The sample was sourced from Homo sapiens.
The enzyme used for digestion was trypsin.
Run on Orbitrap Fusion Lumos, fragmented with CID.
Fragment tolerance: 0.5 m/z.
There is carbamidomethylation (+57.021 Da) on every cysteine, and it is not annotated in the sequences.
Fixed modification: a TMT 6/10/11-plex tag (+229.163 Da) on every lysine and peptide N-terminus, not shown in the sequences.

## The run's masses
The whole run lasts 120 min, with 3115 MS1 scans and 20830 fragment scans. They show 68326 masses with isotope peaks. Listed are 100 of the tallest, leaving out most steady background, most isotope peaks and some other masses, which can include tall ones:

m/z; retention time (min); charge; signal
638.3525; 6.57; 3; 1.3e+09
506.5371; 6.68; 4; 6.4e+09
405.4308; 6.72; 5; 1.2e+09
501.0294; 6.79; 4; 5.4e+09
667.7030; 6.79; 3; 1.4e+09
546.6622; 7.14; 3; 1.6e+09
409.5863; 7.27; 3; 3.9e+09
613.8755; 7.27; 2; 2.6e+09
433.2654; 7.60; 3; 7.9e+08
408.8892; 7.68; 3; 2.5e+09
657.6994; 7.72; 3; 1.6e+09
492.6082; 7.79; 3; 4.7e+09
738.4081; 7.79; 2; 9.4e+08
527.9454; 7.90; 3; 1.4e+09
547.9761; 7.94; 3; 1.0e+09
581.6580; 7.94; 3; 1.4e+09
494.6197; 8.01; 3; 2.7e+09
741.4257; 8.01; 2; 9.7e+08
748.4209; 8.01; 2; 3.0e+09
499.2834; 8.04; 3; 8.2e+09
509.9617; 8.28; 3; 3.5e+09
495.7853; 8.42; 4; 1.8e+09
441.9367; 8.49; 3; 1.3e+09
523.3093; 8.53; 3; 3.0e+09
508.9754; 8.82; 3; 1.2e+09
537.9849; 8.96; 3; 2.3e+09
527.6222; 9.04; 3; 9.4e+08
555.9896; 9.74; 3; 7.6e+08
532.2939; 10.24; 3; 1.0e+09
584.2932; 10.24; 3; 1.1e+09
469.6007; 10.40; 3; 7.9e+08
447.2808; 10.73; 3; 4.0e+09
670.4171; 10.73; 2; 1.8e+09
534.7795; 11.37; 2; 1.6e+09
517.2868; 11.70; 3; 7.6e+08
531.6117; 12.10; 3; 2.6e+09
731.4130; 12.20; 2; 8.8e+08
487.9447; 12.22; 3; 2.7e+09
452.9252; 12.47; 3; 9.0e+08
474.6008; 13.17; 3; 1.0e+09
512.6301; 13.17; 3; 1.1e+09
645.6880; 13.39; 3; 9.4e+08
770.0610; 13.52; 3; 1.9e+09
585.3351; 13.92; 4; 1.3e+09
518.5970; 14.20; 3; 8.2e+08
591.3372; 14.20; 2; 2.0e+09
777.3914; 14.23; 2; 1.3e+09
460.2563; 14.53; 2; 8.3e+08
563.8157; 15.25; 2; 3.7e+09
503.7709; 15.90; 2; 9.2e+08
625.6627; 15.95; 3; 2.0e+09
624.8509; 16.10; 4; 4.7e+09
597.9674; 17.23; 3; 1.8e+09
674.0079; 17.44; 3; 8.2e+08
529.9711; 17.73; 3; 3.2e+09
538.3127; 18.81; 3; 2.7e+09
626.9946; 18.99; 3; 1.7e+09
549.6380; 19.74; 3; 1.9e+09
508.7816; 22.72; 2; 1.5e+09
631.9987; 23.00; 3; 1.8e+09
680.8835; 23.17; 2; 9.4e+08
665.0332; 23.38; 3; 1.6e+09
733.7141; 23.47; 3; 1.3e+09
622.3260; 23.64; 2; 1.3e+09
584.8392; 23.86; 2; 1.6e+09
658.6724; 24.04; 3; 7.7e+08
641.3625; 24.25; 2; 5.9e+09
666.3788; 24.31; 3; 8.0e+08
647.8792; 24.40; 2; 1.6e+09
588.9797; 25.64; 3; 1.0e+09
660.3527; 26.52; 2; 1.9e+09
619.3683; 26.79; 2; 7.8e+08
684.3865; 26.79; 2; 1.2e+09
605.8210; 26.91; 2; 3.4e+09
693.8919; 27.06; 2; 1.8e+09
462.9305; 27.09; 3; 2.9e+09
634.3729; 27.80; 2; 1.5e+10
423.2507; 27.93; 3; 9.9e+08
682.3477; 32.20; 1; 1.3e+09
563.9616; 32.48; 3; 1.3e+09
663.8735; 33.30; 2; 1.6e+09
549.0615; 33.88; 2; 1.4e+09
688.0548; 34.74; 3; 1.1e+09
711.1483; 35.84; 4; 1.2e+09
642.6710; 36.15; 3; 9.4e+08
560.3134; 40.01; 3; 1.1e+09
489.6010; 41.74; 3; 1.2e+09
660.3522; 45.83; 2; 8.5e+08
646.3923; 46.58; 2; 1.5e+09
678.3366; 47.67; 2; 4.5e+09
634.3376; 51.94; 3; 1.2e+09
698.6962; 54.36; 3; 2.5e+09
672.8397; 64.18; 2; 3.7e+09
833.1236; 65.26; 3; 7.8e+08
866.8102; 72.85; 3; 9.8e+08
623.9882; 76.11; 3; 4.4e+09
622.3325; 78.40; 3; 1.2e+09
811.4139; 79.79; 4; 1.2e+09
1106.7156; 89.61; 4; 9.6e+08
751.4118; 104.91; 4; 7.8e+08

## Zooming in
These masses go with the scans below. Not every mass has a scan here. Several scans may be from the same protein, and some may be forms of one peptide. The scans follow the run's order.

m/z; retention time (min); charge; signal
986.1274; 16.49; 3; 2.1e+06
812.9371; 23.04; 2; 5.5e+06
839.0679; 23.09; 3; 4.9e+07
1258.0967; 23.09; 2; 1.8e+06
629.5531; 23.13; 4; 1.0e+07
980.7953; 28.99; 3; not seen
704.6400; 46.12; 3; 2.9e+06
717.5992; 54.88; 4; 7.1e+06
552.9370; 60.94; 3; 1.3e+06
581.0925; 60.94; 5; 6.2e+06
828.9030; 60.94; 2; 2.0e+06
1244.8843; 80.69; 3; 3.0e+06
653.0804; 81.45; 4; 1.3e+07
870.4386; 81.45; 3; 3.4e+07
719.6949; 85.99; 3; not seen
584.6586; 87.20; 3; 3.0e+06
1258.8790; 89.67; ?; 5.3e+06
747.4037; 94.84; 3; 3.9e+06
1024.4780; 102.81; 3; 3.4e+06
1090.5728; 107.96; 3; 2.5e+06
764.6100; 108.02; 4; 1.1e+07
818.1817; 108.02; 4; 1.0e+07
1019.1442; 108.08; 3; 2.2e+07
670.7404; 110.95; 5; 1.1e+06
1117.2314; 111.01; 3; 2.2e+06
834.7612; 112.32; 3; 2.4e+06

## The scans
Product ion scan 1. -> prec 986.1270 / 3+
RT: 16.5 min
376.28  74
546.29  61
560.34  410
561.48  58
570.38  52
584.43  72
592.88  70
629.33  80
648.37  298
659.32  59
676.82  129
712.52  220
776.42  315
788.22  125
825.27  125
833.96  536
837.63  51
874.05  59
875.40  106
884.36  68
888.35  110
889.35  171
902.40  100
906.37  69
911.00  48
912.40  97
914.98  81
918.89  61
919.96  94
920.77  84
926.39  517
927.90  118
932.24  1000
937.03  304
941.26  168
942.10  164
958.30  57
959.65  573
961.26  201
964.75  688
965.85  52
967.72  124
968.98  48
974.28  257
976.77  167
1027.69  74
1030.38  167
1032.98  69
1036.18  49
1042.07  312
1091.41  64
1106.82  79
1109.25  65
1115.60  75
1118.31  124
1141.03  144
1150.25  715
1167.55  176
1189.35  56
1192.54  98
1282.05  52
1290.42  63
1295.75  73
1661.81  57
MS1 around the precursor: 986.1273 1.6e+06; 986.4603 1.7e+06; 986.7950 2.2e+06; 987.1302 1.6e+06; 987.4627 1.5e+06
Sequence: STQIENQHQGAQDTSDLM(+15.99)S(+79.97)PSK
Reliability: secure, 98%
Protein: Integrator complex subunit 10 (INTS10, Q9NVR2)
Peak identities: {"376.28": "y1", "560.34": "y3", "561.48": "y3 13C", "584.43": "b8(2+)", "629.33": "y4-H3PO4", "648.37": "b9(2+)", "659.32": "b4", "676.82": "b10(2+)", "712.52": "b11(2+)", "776.42": "b12(2+) or y5-H3PO4", "788.22": "b5", "825.27": "b13-NH3(2+) or b13-H2O(2+)", "833.96": "b13(2+)", "875.40": "b14-H2O(2+)", "889.35": "y6-H3PO4", "902.40": "b6", "914.98": "y15-H3PO4(2+)", "918.89": "b15-H2O(2+)", "927.90": "b15(2+)", "976.77": "b16-H2O(2+) or b16-NH3(2+)", "1030.38": "b7", "1032.98": "b17-H2O(2+)", "1036.18": "y17-H3PO4(2+)", "1042.07": "b17(2+)", "1091.41": "y8-H3PO4", "1115.60": "b18(2+)", "1150.25": "b19-H3PO4(2+)", "1167.55": "b8", "1189.35": "y8", "1192.54": "y9-H3PO4", "1282.05": "b21-H2O(2+)", "1290.42": "y9", "1295.75": "b9", "1661.81": "y13"}

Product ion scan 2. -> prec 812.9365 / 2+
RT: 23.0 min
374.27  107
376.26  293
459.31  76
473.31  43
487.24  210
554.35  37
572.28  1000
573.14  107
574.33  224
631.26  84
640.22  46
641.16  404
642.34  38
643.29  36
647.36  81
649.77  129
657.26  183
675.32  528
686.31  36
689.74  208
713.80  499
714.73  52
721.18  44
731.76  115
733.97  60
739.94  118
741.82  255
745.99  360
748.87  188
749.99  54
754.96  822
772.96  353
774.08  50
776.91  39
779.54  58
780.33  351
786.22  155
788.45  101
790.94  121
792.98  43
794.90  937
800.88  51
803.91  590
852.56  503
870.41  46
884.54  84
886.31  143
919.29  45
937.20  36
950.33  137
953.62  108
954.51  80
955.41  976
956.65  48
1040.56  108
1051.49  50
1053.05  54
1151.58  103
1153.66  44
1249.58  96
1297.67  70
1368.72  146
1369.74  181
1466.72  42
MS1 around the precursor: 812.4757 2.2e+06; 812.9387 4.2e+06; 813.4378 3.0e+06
Sequence: GSISTPNS(+79.97)PVK
Reliability: secure, 99%
Protein: Tetratricopeptide repeat protein 28 (TTC28, Q96AY4)
Peak identities: {"374.27": "b2", "376.26": "y1", "459.31": "a3", "487.24": "b3", "554.35": "y3-H2O", "572.28": "y3", "573.14": "y3 13C", "574.33": "b4", "641.16": "y4-H3PO4", "642.34": "y4-H3PO4 13C", "647.36": "a5", "657.26": "b5-H2O", "675.32": "b5", "721.18": "y4-H2O", "803.91": "p-H2O(2+)", "852.56": "y6-H3PO4", "886.31": "b7", "950.33": "y6", "953.62": "y7-H3PO4", "954.51": "y7-H3PO4 13C", "955.41": "b8-H3PO4", "1040.56": "y8-H3PO4", "1051.49": "y7", "1151.58": "b10-H3PO4", "1153.66": "y9-H3PO4", "1249.58": "b10"}

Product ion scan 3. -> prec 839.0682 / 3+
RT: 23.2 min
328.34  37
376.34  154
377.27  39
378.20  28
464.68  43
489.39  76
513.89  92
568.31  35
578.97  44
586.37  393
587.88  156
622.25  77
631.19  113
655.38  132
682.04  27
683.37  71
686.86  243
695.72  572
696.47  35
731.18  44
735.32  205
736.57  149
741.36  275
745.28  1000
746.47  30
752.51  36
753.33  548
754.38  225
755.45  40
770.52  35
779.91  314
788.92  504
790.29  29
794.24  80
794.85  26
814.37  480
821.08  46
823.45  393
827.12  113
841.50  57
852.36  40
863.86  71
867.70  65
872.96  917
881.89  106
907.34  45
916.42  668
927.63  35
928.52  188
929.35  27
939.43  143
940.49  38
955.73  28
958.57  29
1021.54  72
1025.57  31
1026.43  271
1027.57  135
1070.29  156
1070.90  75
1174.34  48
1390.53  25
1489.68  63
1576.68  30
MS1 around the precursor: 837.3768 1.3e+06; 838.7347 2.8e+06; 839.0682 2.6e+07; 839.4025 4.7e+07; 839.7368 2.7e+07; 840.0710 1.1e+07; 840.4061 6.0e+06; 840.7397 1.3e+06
Sequence: NHSDSSTSESEVSSVS(+79.97)PLK
Reliability: secure, 99%
Protein: Serine/threonine-protein phosphatase 4 regulatory subunit 2 (PPP4R2, Q9NY27)
Peak identities: {"328.34": "y4-H3PO4(2+)", "376.34": "y1", "464.68": "y7-H3PO4(2+)", "489.39": "y2", "513.89": "y7(2+)", "586.37": "y3", "587.88": "b9(2+)", "631.19": "b10(2+)", "655.38": "y4-H3PO4", "683.37": "b4", "686.86": "b11-H2O(2+) or y11-H3PO4(2+)", "695.72": "b11(2+)", "735.32": "y4-H2O", "745.28": "b12(2+)", "753.33": "y4", "788.92": "b13(2+)", "823.45": "b14-H2O(2+)", "841.50": "y6-H3PO4", "852.36": "y5", "872.96": "b15-H2O(2+) or y14(2+)", "881.89": "b15(2+)", "916.42": "b16-H3PO4(2+)", "928.52": "y7-H3PO4", "929.35": "y7-H3PO4 13C", "939.43": "y6", "940.49": "y6 13C", "1021.54": "b18-H3PO4(2+)", "1026.43": "y7", "1070.29": "b18(2+)", "1174.34": "b9", "1390.53": "b11", "1489.68": "b12", "1576.68": "b13"}

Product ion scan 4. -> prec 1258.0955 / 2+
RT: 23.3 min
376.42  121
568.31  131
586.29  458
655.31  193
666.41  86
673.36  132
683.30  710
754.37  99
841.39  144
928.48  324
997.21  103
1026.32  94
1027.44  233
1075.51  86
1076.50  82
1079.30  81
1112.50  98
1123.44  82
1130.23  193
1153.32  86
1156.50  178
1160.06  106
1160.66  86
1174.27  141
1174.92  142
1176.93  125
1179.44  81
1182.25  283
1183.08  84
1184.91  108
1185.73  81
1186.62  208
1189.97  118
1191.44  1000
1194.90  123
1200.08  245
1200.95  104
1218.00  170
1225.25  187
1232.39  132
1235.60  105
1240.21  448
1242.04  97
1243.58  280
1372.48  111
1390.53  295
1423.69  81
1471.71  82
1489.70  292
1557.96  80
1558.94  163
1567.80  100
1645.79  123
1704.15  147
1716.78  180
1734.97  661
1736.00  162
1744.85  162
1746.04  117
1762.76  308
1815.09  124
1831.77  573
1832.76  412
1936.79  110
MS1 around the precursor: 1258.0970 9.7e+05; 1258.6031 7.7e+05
The same neutral mass as scan 3, in a different charge state and at about the same time. Shared peaks include that scan's b4, b11, b12 and y3.
Sequence: NHSDSSTSESEVSSVS(+79.97)PLK
Reliability: probable, 90%
Other possibilities: NHSDSSTSESEVSS(+79.97)VSPLK [outside chance, 5%]
Positional isomers that this scan does not fully resolve.
Protein: Serine/threonine-protein phosphatase 4 regulatory subunit 2 (PPP4R2, Q9NY27)
Peak identities for the first candidate: {"568.31": "b3", "586.29": "y3", "655.31": "a4 or y4-H3PO4", "666.41": "b4-NH3", "683.30": "b4", "754.37": "y5-H3PO4", "928.48": "y7-H3PO4", "1027.44": "b8-H2O", "1156.50": "b9-H2O", "1243.58": "y10-H3PO4 or b10-H2O", "1372.48": "b11-H2O", "1390.53": "b11", "1489.70": "b12", "1734.97": "y15-H3PO4", "1736.00": "y15-H3PO4 13C", "1762.76": "b15", "1831.77": "b16-H3PO4"}

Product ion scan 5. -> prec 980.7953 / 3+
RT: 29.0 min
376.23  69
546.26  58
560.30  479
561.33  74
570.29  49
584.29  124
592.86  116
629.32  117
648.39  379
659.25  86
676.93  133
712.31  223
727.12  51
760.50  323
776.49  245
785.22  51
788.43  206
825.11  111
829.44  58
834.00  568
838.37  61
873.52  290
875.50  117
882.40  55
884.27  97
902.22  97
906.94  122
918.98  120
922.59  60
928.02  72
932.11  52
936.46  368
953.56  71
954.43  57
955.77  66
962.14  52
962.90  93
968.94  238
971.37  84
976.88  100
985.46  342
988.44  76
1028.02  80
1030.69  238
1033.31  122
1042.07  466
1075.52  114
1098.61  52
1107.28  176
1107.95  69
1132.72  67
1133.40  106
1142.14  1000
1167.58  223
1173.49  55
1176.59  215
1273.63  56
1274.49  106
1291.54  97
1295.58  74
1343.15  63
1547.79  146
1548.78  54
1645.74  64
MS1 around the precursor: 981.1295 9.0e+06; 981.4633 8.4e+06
Relative to scan 1, the neutral mass is about 16.00 Da lighter. The peaks in common include scan 1's b9(2+), b10(2+), b11(2+), b13(2+), b15(2+), b17(2+), y1 and y3. Moved by the same mass, divided by the ion's charge: scan 1's b18(2+) to 1107.28, y8 to 1173.49, y9 to 1274.49, y13 to 1645.74.
Sequence: STQIENQHQGAQDTSDLMS(+79.97)PSK
Reliability: secure, 99%
Protein: Integrator complex subunit 10 (INTS10, Q9NVR2)
Peak identities: {"376.23": "y1", "546.26": "b3", "560.30": "y3", "561.33": "y3 13C", "584.29": "b8(2+)", "629.32": "y4-H3PO4", "648.39": "b9(2+)", "659.25": "b4", "676.93": "b10(2+)", "712.31": "b11(2+)", "760.50": "y5-H3PO4", "776.49": "b12(2+)", "788.43": "b5", "825.11": "b13-H2O(2+)", "834.00": "b13(2+)", "838.37": "y14-H3PO4(2+)", "873.52": "y6-H3PO4", "875.50": "b14-H2O(2+) or y21(3+)", "884.27": "b14(2+) or b6-H2O", "902.22": "b6", "906.94": "y15-H3PO4(2+)", "918.98": "b15-H2O(2+)", "928.02": "b15(2+)", "953.56": "y6-H2O", "971.37": "y6", "976.88": "b16-H2O(2+) or b16-NH3(2+)", "985.46": "b16(2+)", "988.44": "y7-H3PO4", "1028.02": "y17-H3PO4(2+)", "1030.69": "b7", "1042.07": "b17(2+)", "1075.52": "y8-H3PO4", "1098.61": "b18-H2O(2+)", "1107.28": "b18(2+)", "1132.72": "y18-H2O(2+)", "1167.58": "b8", "1173.49": "y8", "1176.59": "y9-H3PO4", "1274.49": "y9", "1291.54": "y10-H3PO4", "1295.58": "b9", "1547.79": "y13-H3PO4", "1548.78": "y13-H3PO4 13C", "1645.74": "y13"}

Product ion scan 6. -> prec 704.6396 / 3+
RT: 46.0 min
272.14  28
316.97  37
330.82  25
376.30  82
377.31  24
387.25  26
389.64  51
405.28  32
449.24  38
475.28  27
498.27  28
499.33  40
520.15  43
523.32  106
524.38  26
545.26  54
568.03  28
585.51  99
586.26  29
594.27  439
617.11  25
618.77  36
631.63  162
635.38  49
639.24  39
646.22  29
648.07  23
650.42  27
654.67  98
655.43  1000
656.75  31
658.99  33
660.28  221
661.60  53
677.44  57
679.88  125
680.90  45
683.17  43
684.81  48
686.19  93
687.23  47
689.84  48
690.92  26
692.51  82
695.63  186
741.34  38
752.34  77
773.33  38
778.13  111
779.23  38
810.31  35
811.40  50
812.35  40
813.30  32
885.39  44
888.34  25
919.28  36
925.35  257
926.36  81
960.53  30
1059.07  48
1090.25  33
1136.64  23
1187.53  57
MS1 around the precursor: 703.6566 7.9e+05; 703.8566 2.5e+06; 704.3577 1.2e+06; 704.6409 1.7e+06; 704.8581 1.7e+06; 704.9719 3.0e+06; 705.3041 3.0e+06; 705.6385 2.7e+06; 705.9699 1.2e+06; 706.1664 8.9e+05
Sequence: MNGVM(+15.99)FPGNS(+79.97)PSYTER
Reliability: favoured, 75%
Other possibilities: M(+15.99)NGVMFPGNS(+79.97)PSYTER [outside chance, 25%]
Positional isomers that this scan does not fully resolve.
Protein: Serine/threonine-protein phosphatase 4 regulatory subunit 2 (PPP4R2, Q9NY27)
Peak identities for the first candidate: {"387.25": "y3-H2O", "405.28": "y3", "475.28": "b2", "545.26": "y10-H3PO4(2+)", "585.51": "y10-H2O(2+)", "594.27": "y10(2+)", "618.77": "y11-H3PO4(2+)", "631.63": "b10-H3PO4(2+) or b4", "655.43": "y5", "692.51": "y12-H3PO4(2+)", "741.34": "y12(2+)", "752.34": "y6", "919.28": "y7", "925.35": "b6", "926.36": "b6 13C", "1187.53": "y10"}

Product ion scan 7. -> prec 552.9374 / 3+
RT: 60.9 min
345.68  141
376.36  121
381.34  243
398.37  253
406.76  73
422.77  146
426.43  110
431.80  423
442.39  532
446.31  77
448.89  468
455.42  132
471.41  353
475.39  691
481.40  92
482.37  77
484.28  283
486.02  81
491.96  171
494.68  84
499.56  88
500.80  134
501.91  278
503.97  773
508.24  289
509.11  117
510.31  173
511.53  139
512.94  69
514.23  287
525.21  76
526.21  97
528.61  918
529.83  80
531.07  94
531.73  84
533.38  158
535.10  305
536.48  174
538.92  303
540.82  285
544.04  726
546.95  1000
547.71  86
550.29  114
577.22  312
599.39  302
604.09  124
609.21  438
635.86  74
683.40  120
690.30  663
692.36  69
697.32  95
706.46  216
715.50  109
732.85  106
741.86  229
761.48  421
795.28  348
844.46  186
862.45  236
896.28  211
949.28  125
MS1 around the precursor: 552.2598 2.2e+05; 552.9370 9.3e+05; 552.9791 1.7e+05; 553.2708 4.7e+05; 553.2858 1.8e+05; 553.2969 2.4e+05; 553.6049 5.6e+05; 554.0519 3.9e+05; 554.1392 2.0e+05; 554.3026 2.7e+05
Sequence: SEMIATWS(+79.97)PAVR
Reliability: secure, 99%
Protein: PAX-interacting protein 1 (PAXIP1, Q6ZW49)
Peak identities: {"398.37": "y6(2+)", "431.80": "b6(2+)", "442.39": "y4", "446.31": "b2", "448.89": "y7(2+)", "484.28": "y8(2+)", "525.21": "b7(2+)", "540.82": "y9(2+)", "546.95": "p-H2O(3+)", "577.22": "b3", "599.39": "b8-H2O(2+)", "609.21": "y5", "683.40": "b10-H2O(2+)", "690.30": "b4", "692.36": "b10(2+)", "697.32": "y6-H3PO4", "741.86": "b11(2+)", "761.48": "b5", "795.28": "y6", "862.45": "b6", "896.28": "y7"}

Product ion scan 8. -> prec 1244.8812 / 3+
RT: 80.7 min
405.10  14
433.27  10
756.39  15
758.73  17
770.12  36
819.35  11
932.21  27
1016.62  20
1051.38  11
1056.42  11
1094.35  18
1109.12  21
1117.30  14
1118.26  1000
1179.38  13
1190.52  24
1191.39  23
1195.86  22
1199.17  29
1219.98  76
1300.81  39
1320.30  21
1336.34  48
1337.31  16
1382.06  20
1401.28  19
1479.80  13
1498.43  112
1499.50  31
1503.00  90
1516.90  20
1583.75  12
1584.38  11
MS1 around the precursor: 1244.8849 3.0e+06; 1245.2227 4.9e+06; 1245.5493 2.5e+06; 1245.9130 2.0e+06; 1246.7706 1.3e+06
Sequence: ESDDALTVNEETSEENNQM(+15.99)EESDVSQAEK with an M+1 precursor
Reliability: outside chance, 20%
Other possibilities: ESDDALTVN(+0.98)EETSEENNQM(+15.99)EESDVSQAEK [outside chance, 15%]; ESDDALTVNEETSEENNQM(+15.99)EESDVSQ(+0.98)AEK [outside chance, 10%]; ESDDALTVNEETSEEN(+0.98)NQM(+15.99)EESDVSQAEK [outside chance, 5%]
The extra dalton could be deamidation or an isotope peak.
Protein: Serine/threonine-protein phosphatase 4 regulatory subunit 2 (PPP4R2, Q9NY27), if the peptide is right
Peak identities for the first candidate: {"1109.12": "b18-H2O(2+)", "1118.26": "b18(2+)"}

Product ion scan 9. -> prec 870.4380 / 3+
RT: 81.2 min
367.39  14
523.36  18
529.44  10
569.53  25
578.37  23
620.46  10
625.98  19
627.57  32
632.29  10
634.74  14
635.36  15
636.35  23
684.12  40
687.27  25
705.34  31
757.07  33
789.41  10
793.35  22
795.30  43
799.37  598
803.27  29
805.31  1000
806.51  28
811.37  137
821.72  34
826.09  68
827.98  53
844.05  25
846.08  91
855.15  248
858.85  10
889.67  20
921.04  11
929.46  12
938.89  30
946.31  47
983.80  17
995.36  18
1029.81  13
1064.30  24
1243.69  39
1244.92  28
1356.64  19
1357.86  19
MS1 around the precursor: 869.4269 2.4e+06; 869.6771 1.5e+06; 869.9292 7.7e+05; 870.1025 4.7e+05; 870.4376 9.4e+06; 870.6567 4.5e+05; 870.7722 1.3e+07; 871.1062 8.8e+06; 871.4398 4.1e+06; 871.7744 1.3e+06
Sequence: HSS(+79.97)IS(+79.97)PVRLPLNSSLGAELSR
Reliability: favoured, 65%
Other possibilities: HS(+79.97)SIS(+79.97)PVRLPLNSSLGAELSR [outside chance, 30%]
Positional isomers that this scan does not fully resolve.
Protein: Cyclin-dependent kinase 12 (CDK12, Q9NYV4)
Peak identities for the first candidate: {"578.37": "b8-H3PO4(2+)", "636.35": "b4-H3PO4", "757.07": "y14(2+)", "803.27": "b5-H3PO4", "846.08": "b12(2+)", "855.15": "y16(2+)", "938.89": "y17(2+)", "946.31": "y18-H3PO4(2+)", "1243.69": "y12"}

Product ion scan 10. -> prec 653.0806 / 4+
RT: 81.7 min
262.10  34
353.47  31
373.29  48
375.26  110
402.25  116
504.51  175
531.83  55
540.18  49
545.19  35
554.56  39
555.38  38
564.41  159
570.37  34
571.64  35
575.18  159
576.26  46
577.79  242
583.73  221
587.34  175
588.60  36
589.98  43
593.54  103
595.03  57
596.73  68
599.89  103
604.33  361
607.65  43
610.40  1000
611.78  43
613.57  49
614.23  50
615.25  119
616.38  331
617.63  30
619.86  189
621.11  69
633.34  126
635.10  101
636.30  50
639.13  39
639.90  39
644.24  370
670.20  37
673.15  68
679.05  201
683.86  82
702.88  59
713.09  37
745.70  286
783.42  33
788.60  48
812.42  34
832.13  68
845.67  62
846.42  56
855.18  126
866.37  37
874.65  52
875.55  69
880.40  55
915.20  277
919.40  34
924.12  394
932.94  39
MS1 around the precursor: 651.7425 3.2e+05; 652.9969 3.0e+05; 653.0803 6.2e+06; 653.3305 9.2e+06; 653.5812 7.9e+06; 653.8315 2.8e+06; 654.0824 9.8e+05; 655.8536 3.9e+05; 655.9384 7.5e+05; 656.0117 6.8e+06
Sequence: HS(+79.97)SIS(+79.97)PVRLPLNSSLGAELSR
Reliability: uncertain, 45%
Other possibilities: HSS(+79.97)IS(+79.97)PVRLPLNSSLGAELSR [uncertain, 40%]; HSSIS(+79.97)PVRLPLNS(+79.97)SLGAELSR [outside chance, 5%]
Positional isomers that this scan does not fully resolve.
Protein: Cyclin-dependent kinase 12 (CDK12, Q9NYV4)
Peak identities for the first candidate: {"375.26": "y3", "402.25": "b5-H3PO4(2+)", "504.51": "y4", "564.41": "b12(3+) or y16-H2O(3+)", "575.18": "y5", "576.26": "y5 13C", "593.54": "b13(3+) or y17-H3PO4(3+)", "615.25": "y6-NH3", "635.10": "b9-H3PO4(2+)", "679.05": "y13(2+)", "683.86": "b9(2+) or b10-H3PO4(2+)", "745.70": "y7 or b18(3+)", "855.18": "y16(2+)", "919.40": "y9", "924.12": "b14-H2O(2+)", "932.94": "b14(2+)"}

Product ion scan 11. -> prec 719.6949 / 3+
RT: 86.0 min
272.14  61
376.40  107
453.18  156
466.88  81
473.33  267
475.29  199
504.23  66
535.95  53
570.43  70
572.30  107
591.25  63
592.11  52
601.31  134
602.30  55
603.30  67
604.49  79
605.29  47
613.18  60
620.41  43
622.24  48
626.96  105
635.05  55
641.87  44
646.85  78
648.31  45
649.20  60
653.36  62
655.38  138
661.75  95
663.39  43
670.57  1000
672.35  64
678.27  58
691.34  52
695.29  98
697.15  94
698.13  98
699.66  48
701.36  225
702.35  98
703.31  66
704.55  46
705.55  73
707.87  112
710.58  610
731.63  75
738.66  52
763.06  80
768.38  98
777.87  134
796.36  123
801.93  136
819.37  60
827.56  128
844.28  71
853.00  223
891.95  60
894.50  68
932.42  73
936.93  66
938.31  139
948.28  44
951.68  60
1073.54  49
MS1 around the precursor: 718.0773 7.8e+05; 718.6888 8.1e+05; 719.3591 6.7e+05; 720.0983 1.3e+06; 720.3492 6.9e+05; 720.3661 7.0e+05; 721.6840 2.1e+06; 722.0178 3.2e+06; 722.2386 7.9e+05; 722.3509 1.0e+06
Sequence: ISQNFLSSINEEIT(+79.97)PR
Reliability: probable, 90%
Protein: Breakpoint cluster region protein (BCR, P11274)
Peak identities: {"272.14": "y2", "453.18": "y3", "466.88": "b6(2+)", "601.31": "b9-H2O(2+)", "613.18": "y10(2+)", "655.38": "b4-NH3", "672.35": "b4", "678.27": "y5-NH3", "695.29": "y5", "796.36": "b12(2+)", "819.37": "b5", "853.00": "b13(2+)", "894.50": "b14-H3PO4(2+)", "932.42": "b6", "938.31": "y7"}

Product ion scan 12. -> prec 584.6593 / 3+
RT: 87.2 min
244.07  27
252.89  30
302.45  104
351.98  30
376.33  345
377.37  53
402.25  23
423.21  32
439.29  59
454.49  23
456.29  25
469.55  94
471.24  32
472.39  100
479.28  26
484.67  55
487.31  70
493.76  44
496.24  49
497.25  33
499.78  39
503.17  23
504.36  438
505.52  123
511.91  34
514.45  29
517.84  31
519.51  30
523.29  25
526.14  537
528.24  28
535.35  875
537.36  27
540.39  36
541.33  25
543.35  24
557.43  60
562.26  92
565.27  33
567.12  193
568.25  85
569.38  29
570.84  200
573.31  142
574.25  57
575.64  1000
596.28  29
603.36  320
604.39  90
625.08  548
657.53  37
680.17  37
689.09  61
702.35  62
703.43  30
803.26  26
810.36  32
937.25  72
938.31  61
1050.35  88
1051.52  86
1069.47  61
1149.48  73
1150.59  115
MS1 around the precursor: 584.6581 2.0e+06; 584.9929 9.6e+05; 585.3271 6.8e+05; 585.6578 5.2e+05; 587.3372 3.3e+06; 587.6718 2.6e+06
Sequence: not identified

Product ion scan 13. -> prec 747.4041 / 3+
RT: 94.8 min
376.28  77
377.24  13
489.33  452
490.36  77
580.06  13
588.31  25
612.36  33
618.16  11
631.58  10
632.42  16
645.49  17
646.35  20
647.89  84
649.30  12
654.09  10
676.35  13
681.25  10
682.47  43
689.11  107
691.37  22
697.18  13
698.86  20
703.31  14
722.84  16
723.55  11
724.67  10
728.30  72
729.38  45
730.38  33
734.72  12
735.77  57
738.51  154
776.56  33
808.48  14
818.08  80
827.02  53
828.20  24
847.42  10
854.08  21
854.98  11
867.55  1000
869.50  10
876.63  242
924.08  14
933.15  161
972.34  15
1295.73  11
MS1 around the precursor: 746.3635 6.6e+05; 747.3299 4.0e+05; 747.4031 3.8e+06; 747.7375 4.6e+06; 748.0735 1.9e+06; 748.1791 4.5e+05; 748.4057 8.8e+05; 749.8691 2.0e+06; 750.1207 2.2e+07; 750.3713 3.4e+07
Sequence: DMGLVT(+79.97)PEAASLGTVIK
Reliability: probable, 85%
Protein: Cyclin-dependent kinase 12 (CDK12, Q9NYV4)
Peak identities: {"376.28": "y1", "377.24": "y1 13C", "489.33": "y2", "490.36": "y2 13C", "588.31": "y3", "612.36": "b9(2+)", "646.35": "b4", "647.89": "b10(2+)", "682.47": "b11-H2O(2+)", "691.37": "b11(2+)", "776.56": "b13(2+)", "818.08": "b14-H2O(2+)", "827.02": "b14(2+)", "867.55": "b15-H2O(2+)", "876.63": "b15(2+)", "933.15": "b16(2+)"}

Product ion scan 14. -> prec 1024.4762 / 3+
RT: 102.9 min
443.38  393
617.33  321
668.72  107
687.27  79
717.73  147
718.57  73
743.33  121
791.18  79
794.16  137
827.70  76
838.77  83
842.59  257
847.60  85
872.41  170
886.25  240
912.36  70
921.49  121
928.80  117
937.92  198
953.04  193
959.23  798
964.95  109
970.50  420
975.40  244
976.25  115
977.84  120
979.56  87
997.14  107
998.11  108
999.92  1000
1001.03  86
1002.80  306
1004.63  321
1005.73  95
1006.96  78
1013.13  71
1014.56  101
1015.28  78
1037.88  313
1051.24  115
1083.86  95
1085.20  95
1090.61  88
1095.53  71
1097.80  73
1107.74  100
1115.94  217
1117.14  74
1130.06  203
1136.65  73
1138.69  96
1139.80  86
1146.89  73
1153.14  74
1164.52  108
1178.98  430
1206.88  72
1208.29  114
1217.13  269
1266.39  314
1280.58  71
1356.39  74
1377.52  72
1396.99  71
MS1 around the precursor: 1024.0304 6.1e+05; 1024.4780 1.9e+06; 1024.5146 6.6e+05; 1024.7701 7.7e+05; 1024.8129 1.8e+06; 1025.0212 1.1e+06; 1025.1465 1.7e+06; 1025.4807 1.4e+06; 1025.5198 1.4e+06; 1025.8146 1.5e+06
Sequence: SGS(+79.97)PRPTEPTDFLM(+15.99)LFEGS(+79.97)PSGK
Reliability: probable, 85%
Other possibilities: S(+79.97)GSPRPTEPTDFLM(+15.99)LFEGS(+79.97)PSGK [outside chance, 5%]
Positional isomers that this scan does not fully resolve.
Protein: Centrosomal protein of 131 kDa (CEP131, Q9UPN4)
Peak identities for the first candidate: {"443.38": "b3-H3PO4", "617.33": "y4", "668.72": "b11-H3PO4(2+)", "717.73": "b11(2+)", "743.33": "y6-H3PO4", "791.18": "b12(2+)", "794.16": "b5", "872.41": "y7-H3PO4 or b14-H3PO4(2+)", "912.36": "b14-H2O(2+)", "921.49": "b14(2+)", "928.80": "b15-H3PO4(2+)", "970.50": "y7", "975.40": "b7-NH3", "977.84": "b15(2+)", "1002.80": "b16-H3PO4(2+)", "1090.61": "y18-H3PO4(2+)", "1095.53": "b18-H3PO4(2+)", "1115.94": "b17(2+)", "1178.98": "b19-H3PO4(2+)", "1266.39": "y20(2+)", "1377.52": "y10"}

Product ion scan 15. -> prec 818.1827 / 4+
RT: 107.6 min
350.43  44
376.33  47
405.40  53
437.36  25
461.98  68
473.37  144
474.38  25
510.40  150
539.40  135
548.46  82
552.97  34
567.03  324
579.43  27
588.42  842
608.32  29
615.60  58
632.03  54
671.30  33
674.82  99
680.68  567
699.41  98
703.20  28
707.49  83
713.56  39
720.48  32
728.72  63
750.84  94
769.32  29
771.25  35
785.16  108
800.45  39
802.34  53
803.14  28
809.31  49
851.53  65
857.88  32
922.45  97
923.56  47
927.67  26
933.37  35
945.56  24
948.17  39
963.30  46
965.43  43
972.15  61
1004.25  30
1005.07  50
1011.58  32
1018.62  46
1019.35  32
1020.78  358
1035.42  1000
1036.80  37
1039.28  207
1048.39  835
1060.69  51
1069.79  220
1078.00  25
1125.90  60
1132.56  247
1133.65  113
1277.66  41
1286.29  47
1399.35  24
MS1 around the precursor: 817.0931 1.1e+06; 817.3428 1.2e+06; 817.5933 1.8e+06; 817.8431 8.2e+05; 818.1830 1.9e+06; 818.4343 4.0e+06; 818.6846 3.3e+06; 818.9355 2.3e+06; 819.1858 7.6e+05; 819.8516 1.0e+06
Sequence: HLLTDLPLPPELPGGDLSPPDS(+79.97)PEPK
Reliability: probable, 95%
Other possibilities: HLLTDLPLPPELPGGDLS(+79.97)PPDSPEPK [outside chance, 5%]
Positional isomers that this scan does not fully resolve.
Protein: Cyclin-dependent kinase 12 (CDK12, Q9NYV4)
Peak identities for the first candidate: {"376.33": "y1", "473.37": "y2", "474.38": "y2 13C", "510.40": "b7(2+)", "539.40": "y8-H3PO4(2+)", "567.03": "b8(2+)", "588.42": "y8(2+)", "699.41": "y4", "785.16": "b12(2+)", "802.34": "y14-H3PO4(2+)", "809.31": "b5", "851.53": "y14(2+)", "922.45": "b6", "948.17": "b16(2+)", "972.15": "y17-H3PO4(2+)", "1020.78": "y17(2+) or y18-H3PO4(2+)", "1039.28": "b18-H2O(2+)", "1048.39": "b18(2+)", "1069.79": "y18(2+)", "1132.56": "b8", "1133.65": "b8 13C", "1277.66": "y10-H3PO4"}

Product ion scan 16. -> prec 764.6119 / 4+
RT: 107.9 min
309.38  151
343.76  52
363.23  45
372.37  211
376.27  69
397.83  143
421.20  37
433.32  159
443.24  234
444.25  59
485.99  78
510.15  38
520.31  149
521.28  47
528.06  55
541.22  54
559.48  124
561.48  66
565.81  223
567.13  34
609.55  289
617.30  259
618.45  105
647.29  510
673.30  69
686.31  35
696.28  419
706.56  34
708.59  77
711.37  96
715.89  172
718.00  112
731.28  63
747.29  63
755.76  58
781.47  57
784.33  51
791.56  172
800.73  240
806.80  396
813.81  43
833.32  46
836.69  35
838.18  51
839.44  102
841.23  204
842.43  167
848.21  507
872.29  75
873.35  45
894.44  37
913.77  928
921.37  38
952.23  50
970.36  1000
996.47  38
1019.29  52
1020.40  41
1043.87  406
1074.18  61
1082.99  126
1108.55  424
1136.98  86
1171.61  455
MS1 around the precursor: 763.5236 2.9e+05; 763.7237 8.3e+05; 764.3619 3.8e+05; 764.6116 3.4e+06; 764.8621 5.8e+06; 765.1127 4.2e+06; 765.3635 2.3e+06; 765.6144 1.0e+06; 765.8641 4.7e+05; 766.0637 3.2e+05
Compared with scan 14, the neutral mass is about 15.99 Da lighter. Recurring here: that scan's b11(2+), b12(2+), y4 and y7.
Sequence: SGS(+79.97)PRPTEPTDFLMLFEGS(+79.97)PSGK
Reliability: favoured, 80%
Other possibilities: S(+79.97)GSPRPTEPTDFLMLFEGS(+79.97)PSGK [outside chance, 15%]
Positional isomers that this scan does not fully resolve.
Protein: Centrosomal protein of 131 kDa (CEP131, Q9UPN4)
Peak identities for the first candidate: {"309.38": "y4(2+)", "343.76": "y5-H3PO4(2+)", "372.37": "y6-H3PO4(2+)", "376.27": "y1", "397.83": "b5(2+)", "421.20": "y6(2+)", "433.32": "y2", "443.24": "b3-H3PO4", "444.25": "b3-H3PO4 13C", "510.15": "y8-H3PO4(2+)", "520.31": "y3", "521.28": "y3 13C", "541.22": "b3", "559.48": "y8(2+)", "617.30": "y4", "618.45": "y4 13C", "686.31": "y5-H3PO4", "696.28": "b5-H3PO4", "718.00": "b11(2+)", "784.33": "y5", "791.56": "b12(2+)", "806.80": "y19(3+)", "841.23": "y6", "848.21": "b13(2+)", "894.44": "b7-H3PO4", "913.77": "b14(2+) or y22(3+)", "921.37": "b15-H3PO4(2+)", "970.36": "y7", "1043.87": "b16(2+)", "1082.99": "y17(2+)", "1136.98": "b18(2+)"}

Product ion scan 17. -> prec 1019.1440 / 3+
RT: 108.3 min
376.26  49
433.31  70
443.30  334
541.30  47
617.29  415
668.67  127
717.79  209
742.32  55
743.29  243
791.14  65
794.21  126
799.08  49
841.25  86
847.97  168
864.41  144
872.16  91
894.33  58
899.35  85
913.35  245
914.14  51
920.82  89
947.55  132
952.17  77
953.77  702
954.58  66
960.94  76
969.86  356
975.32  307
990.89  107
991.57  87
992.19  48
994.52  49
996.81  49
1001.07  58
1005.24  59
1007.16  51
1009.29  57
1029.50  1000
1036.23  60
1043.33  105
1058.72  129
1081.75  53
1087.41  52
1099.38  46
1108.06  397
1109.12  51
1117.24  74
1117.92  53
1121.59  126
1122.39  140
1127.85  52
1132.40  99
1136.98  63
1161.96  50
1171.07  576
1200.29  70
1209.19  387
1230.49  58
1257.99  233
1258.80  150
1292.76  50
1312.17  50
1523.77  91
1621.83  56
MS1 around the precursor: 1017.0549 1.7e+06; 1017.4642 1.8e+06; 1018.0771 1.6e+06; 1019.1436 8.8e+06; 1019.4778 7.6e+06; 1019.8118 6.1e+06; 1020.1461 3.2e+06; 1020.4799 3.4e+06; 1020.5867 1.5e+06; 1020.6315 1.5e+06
Relative to scan 14, this peptide measures about 16.00 Da lighter. Recurring here: scan 14's b5, b11(2+) and y4. Shifted by that mass, divided by the ion's charge: scan 14's b14(2+) to 913.35, b15(2+) to 969.86, b17(2+) to 1108.06, y20(2+) to 1257.99.
Sequence: SGS(+79.97)PRPTEPTDFLMLFEGS(+79.97)PSGK
Reliability: probable, 90%
Other possibilities: S(+79.97)GSPRPTEPTDFLMLFEGS(+79.97)PSGK [outside chance, 5%]
Positional isomers that this scan does not fully resolve.
Protein: Centrosomal protein of 131 kDa (CEP131, Q9UPN4)
Peak identities for the first candidate: {"376.26": "y1", "433.31": "y2", "443.30": "b3-H3PO4", "541.30": "b3", "617.29": "y4", "668.67": "b11-H3PO4(2+)", "717.79": "b11(2+)", "742.32": "b12-H3PO4(2+)", "743.29": "y6-H3PO4", "794.21": "b5", "799.08": "b13-H3PO4(2+)", "841.25": "y6", "847.97": "b13(2+)", "864.41": "b14-H3PO4(2+)", "894.33": "b7-H3PO4", "913.35": "b14(2+)", "920.82": "b15-H3PO4(2+)", "960.94": "b15-H2O(2+)", "969.86": "b15(2+)", "975.32": "b7-NH3", "994.52": "b16-H3PO4(2+)", "1043.33": "b16(2+)", "1087.41": "b18-H3PO4(2+)", "1108.06": "b17(2+)", "1121.59": "b8", "1122.39": "y18-H2O(2+)", "1132.40": "y9-H3PO4", "1171.07": "b19-H3PO4(2+)", "1209.19": "y20-H3PO4(2+) or y19(2+)", "1230.49": "y9", "1257.99": "y20(2+)", "1292.76": "y21-H3PO4(2+)", "1312.17": "b21(2+)", "1523.77": "y12-H3PO4", "1621.83": "y12"}

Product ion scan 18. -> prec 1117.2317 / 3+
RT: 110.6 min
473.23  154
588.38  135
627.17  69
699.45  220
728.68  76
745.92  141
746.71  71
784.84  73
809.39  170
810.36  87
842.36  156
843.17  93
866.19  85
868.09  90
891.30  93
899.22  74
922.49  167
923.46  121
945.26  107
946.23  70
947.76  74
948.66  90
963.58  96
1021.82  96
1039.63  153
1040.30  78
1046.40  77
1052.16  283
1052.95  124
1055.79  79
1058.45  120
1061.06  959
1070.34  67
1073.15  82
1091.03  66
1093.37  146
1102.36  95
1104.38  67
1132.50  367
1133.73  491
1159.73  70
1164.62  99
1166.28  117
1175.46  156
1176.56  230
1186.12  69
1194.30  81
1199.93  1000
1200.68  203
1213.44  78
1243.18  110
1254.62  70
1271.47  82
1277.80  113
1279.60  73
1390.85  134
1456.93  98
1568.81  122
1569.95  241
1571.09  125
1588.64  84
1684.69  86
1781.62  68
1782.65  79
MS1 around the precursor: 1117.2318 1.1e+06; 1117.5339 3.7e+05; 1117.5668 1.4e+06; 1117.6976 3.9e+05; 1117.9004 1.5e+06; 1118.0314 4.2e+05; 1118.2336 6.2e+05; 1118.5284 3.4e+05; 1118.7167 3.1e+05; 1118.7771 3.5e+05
Relative to scan 15, the neutral mass is about 79.97 Da heavier. The peaks in common include that scan's b5, b6, b8, b12(2+), y2, y4 and y8(2+). Shifted by that mass, divided by the ion's charge: that scan's y14(2+) to 891.30.
Sequence: HLLTDLPLPPELPGGDLS(+79.97)PPDS(+79.97)PEPK
Reliability: secure, 99%
Protein: Cyclin-dependent kinase 12 (CDK12, Q9NYV4)
Peak identities: {"473.23": "y2", "588.38": "y8(2+)", "699.45": "y4", "784.84": "b12(2+)", "809.39": "b5", "810.36": "b5 13C", "842.36": "y14-H3PO4(2+)", "891.30": "y14(2+)", "922.49": "b6", "923.46": "b6 13C", "963.58": "y16-H3PO4(2+)", "1061.06": "y17(2+)", "1132.50": "b8", "1166.28": "y19(2+)", "1175.46": "y8", "1271.47": "y21(2+)", "1279.60": "y22-H3PO4(2+)", "1568.81": "b12", "1684.69": "y13", "1781.62": "y14", "1782.65": "y14 13C"}

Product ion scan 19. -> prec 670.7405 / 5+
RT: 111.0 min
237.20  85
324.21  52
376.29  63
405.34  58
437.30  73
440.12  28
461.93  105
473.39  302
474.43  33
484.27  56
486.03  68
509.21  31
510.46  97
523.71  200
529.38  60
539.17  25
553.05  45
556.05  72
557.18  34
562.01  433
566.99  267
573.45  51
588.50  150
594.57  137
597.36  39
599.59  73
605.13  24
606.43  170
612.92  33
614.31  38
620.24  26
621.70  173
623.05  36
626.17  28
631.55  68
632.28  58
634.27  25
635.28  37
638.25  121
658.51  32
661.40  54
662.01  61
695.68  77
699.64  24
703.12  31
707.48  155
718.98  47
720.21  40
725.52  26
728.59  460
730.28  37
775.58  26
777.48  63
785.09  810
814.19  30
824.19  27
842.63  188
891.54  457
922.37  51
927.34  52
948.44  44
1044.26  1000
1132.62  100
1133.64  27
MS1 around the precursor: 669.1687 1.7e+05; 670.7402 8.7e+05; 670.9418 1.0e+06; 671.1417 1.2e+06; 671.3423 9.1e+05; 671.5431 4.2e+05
Same neutral mass as scan 18, in a different charge state and at about the same time. Recurring here: scan 18's b8, b12(2+), y2, y8(2+) and y14(2+).
Sequence: HLLTDLPLPPELPGGDLS(+79.97)PPDS(+79.97)PEPK
Reliability: secure, 99%
Protein: Cyclin-dependent kinase 12 (CDK12, Q9NYV4)
Peak identities: {"237.20": "y2(2+)", "376.29": "y1", "461.93": "b6(2+)", "473.39": "y2", "474.43": "y2 13C", "510.46": "b7(2+)", "566.99": "b8(2+)", "588.50": "y8(2+)", "606.43": "b9-H2O(2+)", "728.59": "b11(2+) or y10(2+)", "785.09": "b12(2+)", "842.63": "y14-H3PO4(2+) or y13(2+)", "891.54": "y14(2+)", "1132.62": "b8", "1133.64": "b8 13C"}

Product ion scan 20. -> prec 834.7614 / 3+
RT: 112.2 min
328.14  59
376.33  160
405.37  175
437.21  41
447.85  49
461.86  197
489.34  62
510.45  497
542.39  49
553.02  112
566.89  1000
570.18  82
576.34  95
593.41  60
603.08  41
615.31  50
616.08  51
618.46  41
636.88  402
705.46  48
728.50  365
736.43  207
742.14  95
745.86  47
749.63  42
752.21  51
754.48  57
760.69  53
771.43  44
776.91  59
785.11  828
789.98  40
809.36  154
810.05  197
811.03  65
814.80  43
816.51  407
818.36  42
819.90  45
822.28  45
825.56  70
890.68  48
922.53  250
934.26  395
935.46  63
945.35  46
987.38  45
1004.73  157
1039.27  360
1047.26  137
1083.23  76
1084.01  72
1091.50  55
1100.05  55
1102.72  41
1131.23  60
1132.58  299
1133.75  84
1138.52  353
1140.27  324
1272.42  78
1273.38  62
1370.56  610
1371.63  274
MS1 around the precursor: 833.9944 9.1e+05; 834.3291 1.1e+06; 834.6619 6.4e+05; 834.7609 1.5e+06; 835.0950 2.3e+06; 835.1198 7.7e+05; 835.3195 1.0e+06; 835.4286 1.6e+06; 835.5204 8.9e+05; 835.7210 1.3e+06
Relative to scan 15, this peptide measures about 767.44 Da lighter. The peaks in common include scan 15's b5, b6, b7(2+), b8, b8(2+) and b12(2+).
Sequence: HLLTDLPLPPELPGGDLS(+79.97)PPD
Reliability: secure, 99%
Protein: Cyclin-dependent kinase 12 (CDK12, Q9NYV4)
Peak identities: {"328.14": "y3", "405.37": "b5(2+)", "461.86": "b6(2+)", "510.45": "b7(2+)", "566.89": "b8(2+)", "593.41": "b3", "615.31": "b9(2+)", "728.50": "b11(2+)", "785.11": "b12(2+)", "809.36": "b5", "922.53": "b6", "934.26": "y9", "1004.73": "b17(2+)", "1039.27": "b18-H3PO4(2+)", "1047.26": "y10", "1132.58": "b8", "1133.75": "b8 13C", "1370.56": "y13", "1371.63": "y13 13C"}

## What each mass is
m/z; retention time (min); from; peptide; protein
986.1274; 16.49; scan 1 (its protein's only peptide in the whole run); STQIENQHQGAQDTSDLM(+15.99)S(+79.97)PSK; INTS10 (rests on one peptide)
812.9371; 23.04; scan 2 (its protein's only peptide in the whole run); GSISTPNS(+79.97)PVK; TTC28 (rests on one peptide)
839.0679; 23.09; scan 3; NHSDSSTSESEVSSVS(+79.97)PLK; PPP4R2
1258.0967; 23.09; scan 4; NHSDSSTSESEVSSVS(+79.97)PLK (site uncertain); PPP4R2
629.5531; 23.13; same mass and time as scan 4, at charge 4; NHSDSSTSESEVSSVS(+79.97)PLK (site uncertain); PPP4R2
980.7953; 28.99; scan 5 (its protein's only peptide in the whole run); STQIENQHQGAQDTSDLMS(+79.97)PSK; INTS10 (rests on one peptide)
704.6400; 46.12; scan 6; MNGVM(+15.99)FPGNS(+79.97)PSYTER (site uncertain); PPP4R2
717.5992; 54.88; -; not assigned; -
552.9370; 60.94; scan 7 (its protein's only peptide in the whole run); SEMIATWS(+79.97)PAVR; PAXIP1 (rests on one peptide)
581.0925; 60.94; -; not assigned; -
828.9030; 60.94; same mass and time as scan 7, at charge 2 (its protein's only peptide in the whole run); SEMIATWS(+79.97)PAVR; PAXIP1 (rests on one peptide)
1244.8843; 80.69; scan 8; ESDDALTVNEETSEENNQM(+15.99)EESDVSQAEK with an M+1 precursor (only a guess); PPP4R2, if the peptide is right
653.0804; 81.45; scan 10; HS(+79.97)SIS(+79.97)PVRLPLNSSLGAELSR (site uncertain); CDK12
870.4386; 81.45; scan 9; HSS(+79.97)IS(+79.97)PVRLPLNSSLGAELSR (site uncertain); CDK12
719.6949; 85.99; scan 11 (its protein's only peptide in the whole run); ISQNFLSSINEEIT(+79.97)PR; BCR (rests on one peptide)
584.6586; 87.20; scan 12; not assigned; -
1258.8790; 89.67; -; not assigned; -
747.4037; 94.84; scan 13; DMGLVT(+79.97)PEAASLGTVIK; CDK12
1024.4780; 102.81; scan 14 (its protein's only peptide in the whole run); SGS(+79.97)PRPTEPTDFLM(+15.99)LFEGS(+79.97)PSGK (site uncertain); CEP131 (rests on one peptide)
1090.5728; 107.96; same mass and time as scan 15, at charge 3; HLLTDLPLPPELPGGDLSPPDS(+79.97)PEPK (site uncertain); CDK12
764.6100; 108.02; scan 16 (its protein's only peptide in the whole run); SGS(+79.97)PRPTEPTDFLMLFEGS(+79.97)PSGK (site uncertain); CEP131 (rests on one peptide)
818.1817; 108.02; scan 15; HLLTDLPLPPELPGGDLSPPDS(+79.97)PEPK (site uncertain); CDK12
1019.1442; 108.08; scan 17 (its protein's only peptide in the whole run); SGS(+79.97)PRPTEPTDFLMLFEGS(+79.97)PSGK (site uncertain); CEP131 (rests on one peptide)
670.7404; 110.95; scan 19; HLLTDLPLPPELPGGDLS(+79.97)PPDS(+79.97)PEPK; CDK12
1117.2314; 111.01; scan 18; HLLTDLPLPPELPGGDLS(+79.97)PPDS(+79.97)PEPK; CDK12
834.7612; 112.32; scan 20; HLLTDLPLPPELPGGDLS(+79.97)PPD; CDK12

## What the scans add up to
- Scans 3, 4 and 6: 2 peptides of Serine/threonine-protein phosphatase 4 regulatory subunit 2 (PPP4R2, Q9NY27). These scans cover residues 150-165 and 211-229 of its 417 residues. Scan 8 may belong here too.
- Scans 9, 10, 13, 15, 18, 19 and 20: 4 peptides of Cyclin-dependent kinase 12 (CDK12, Q9NYV4). These scans cover residues 52-68, 381-401 and 664-689 of its 1490 residues.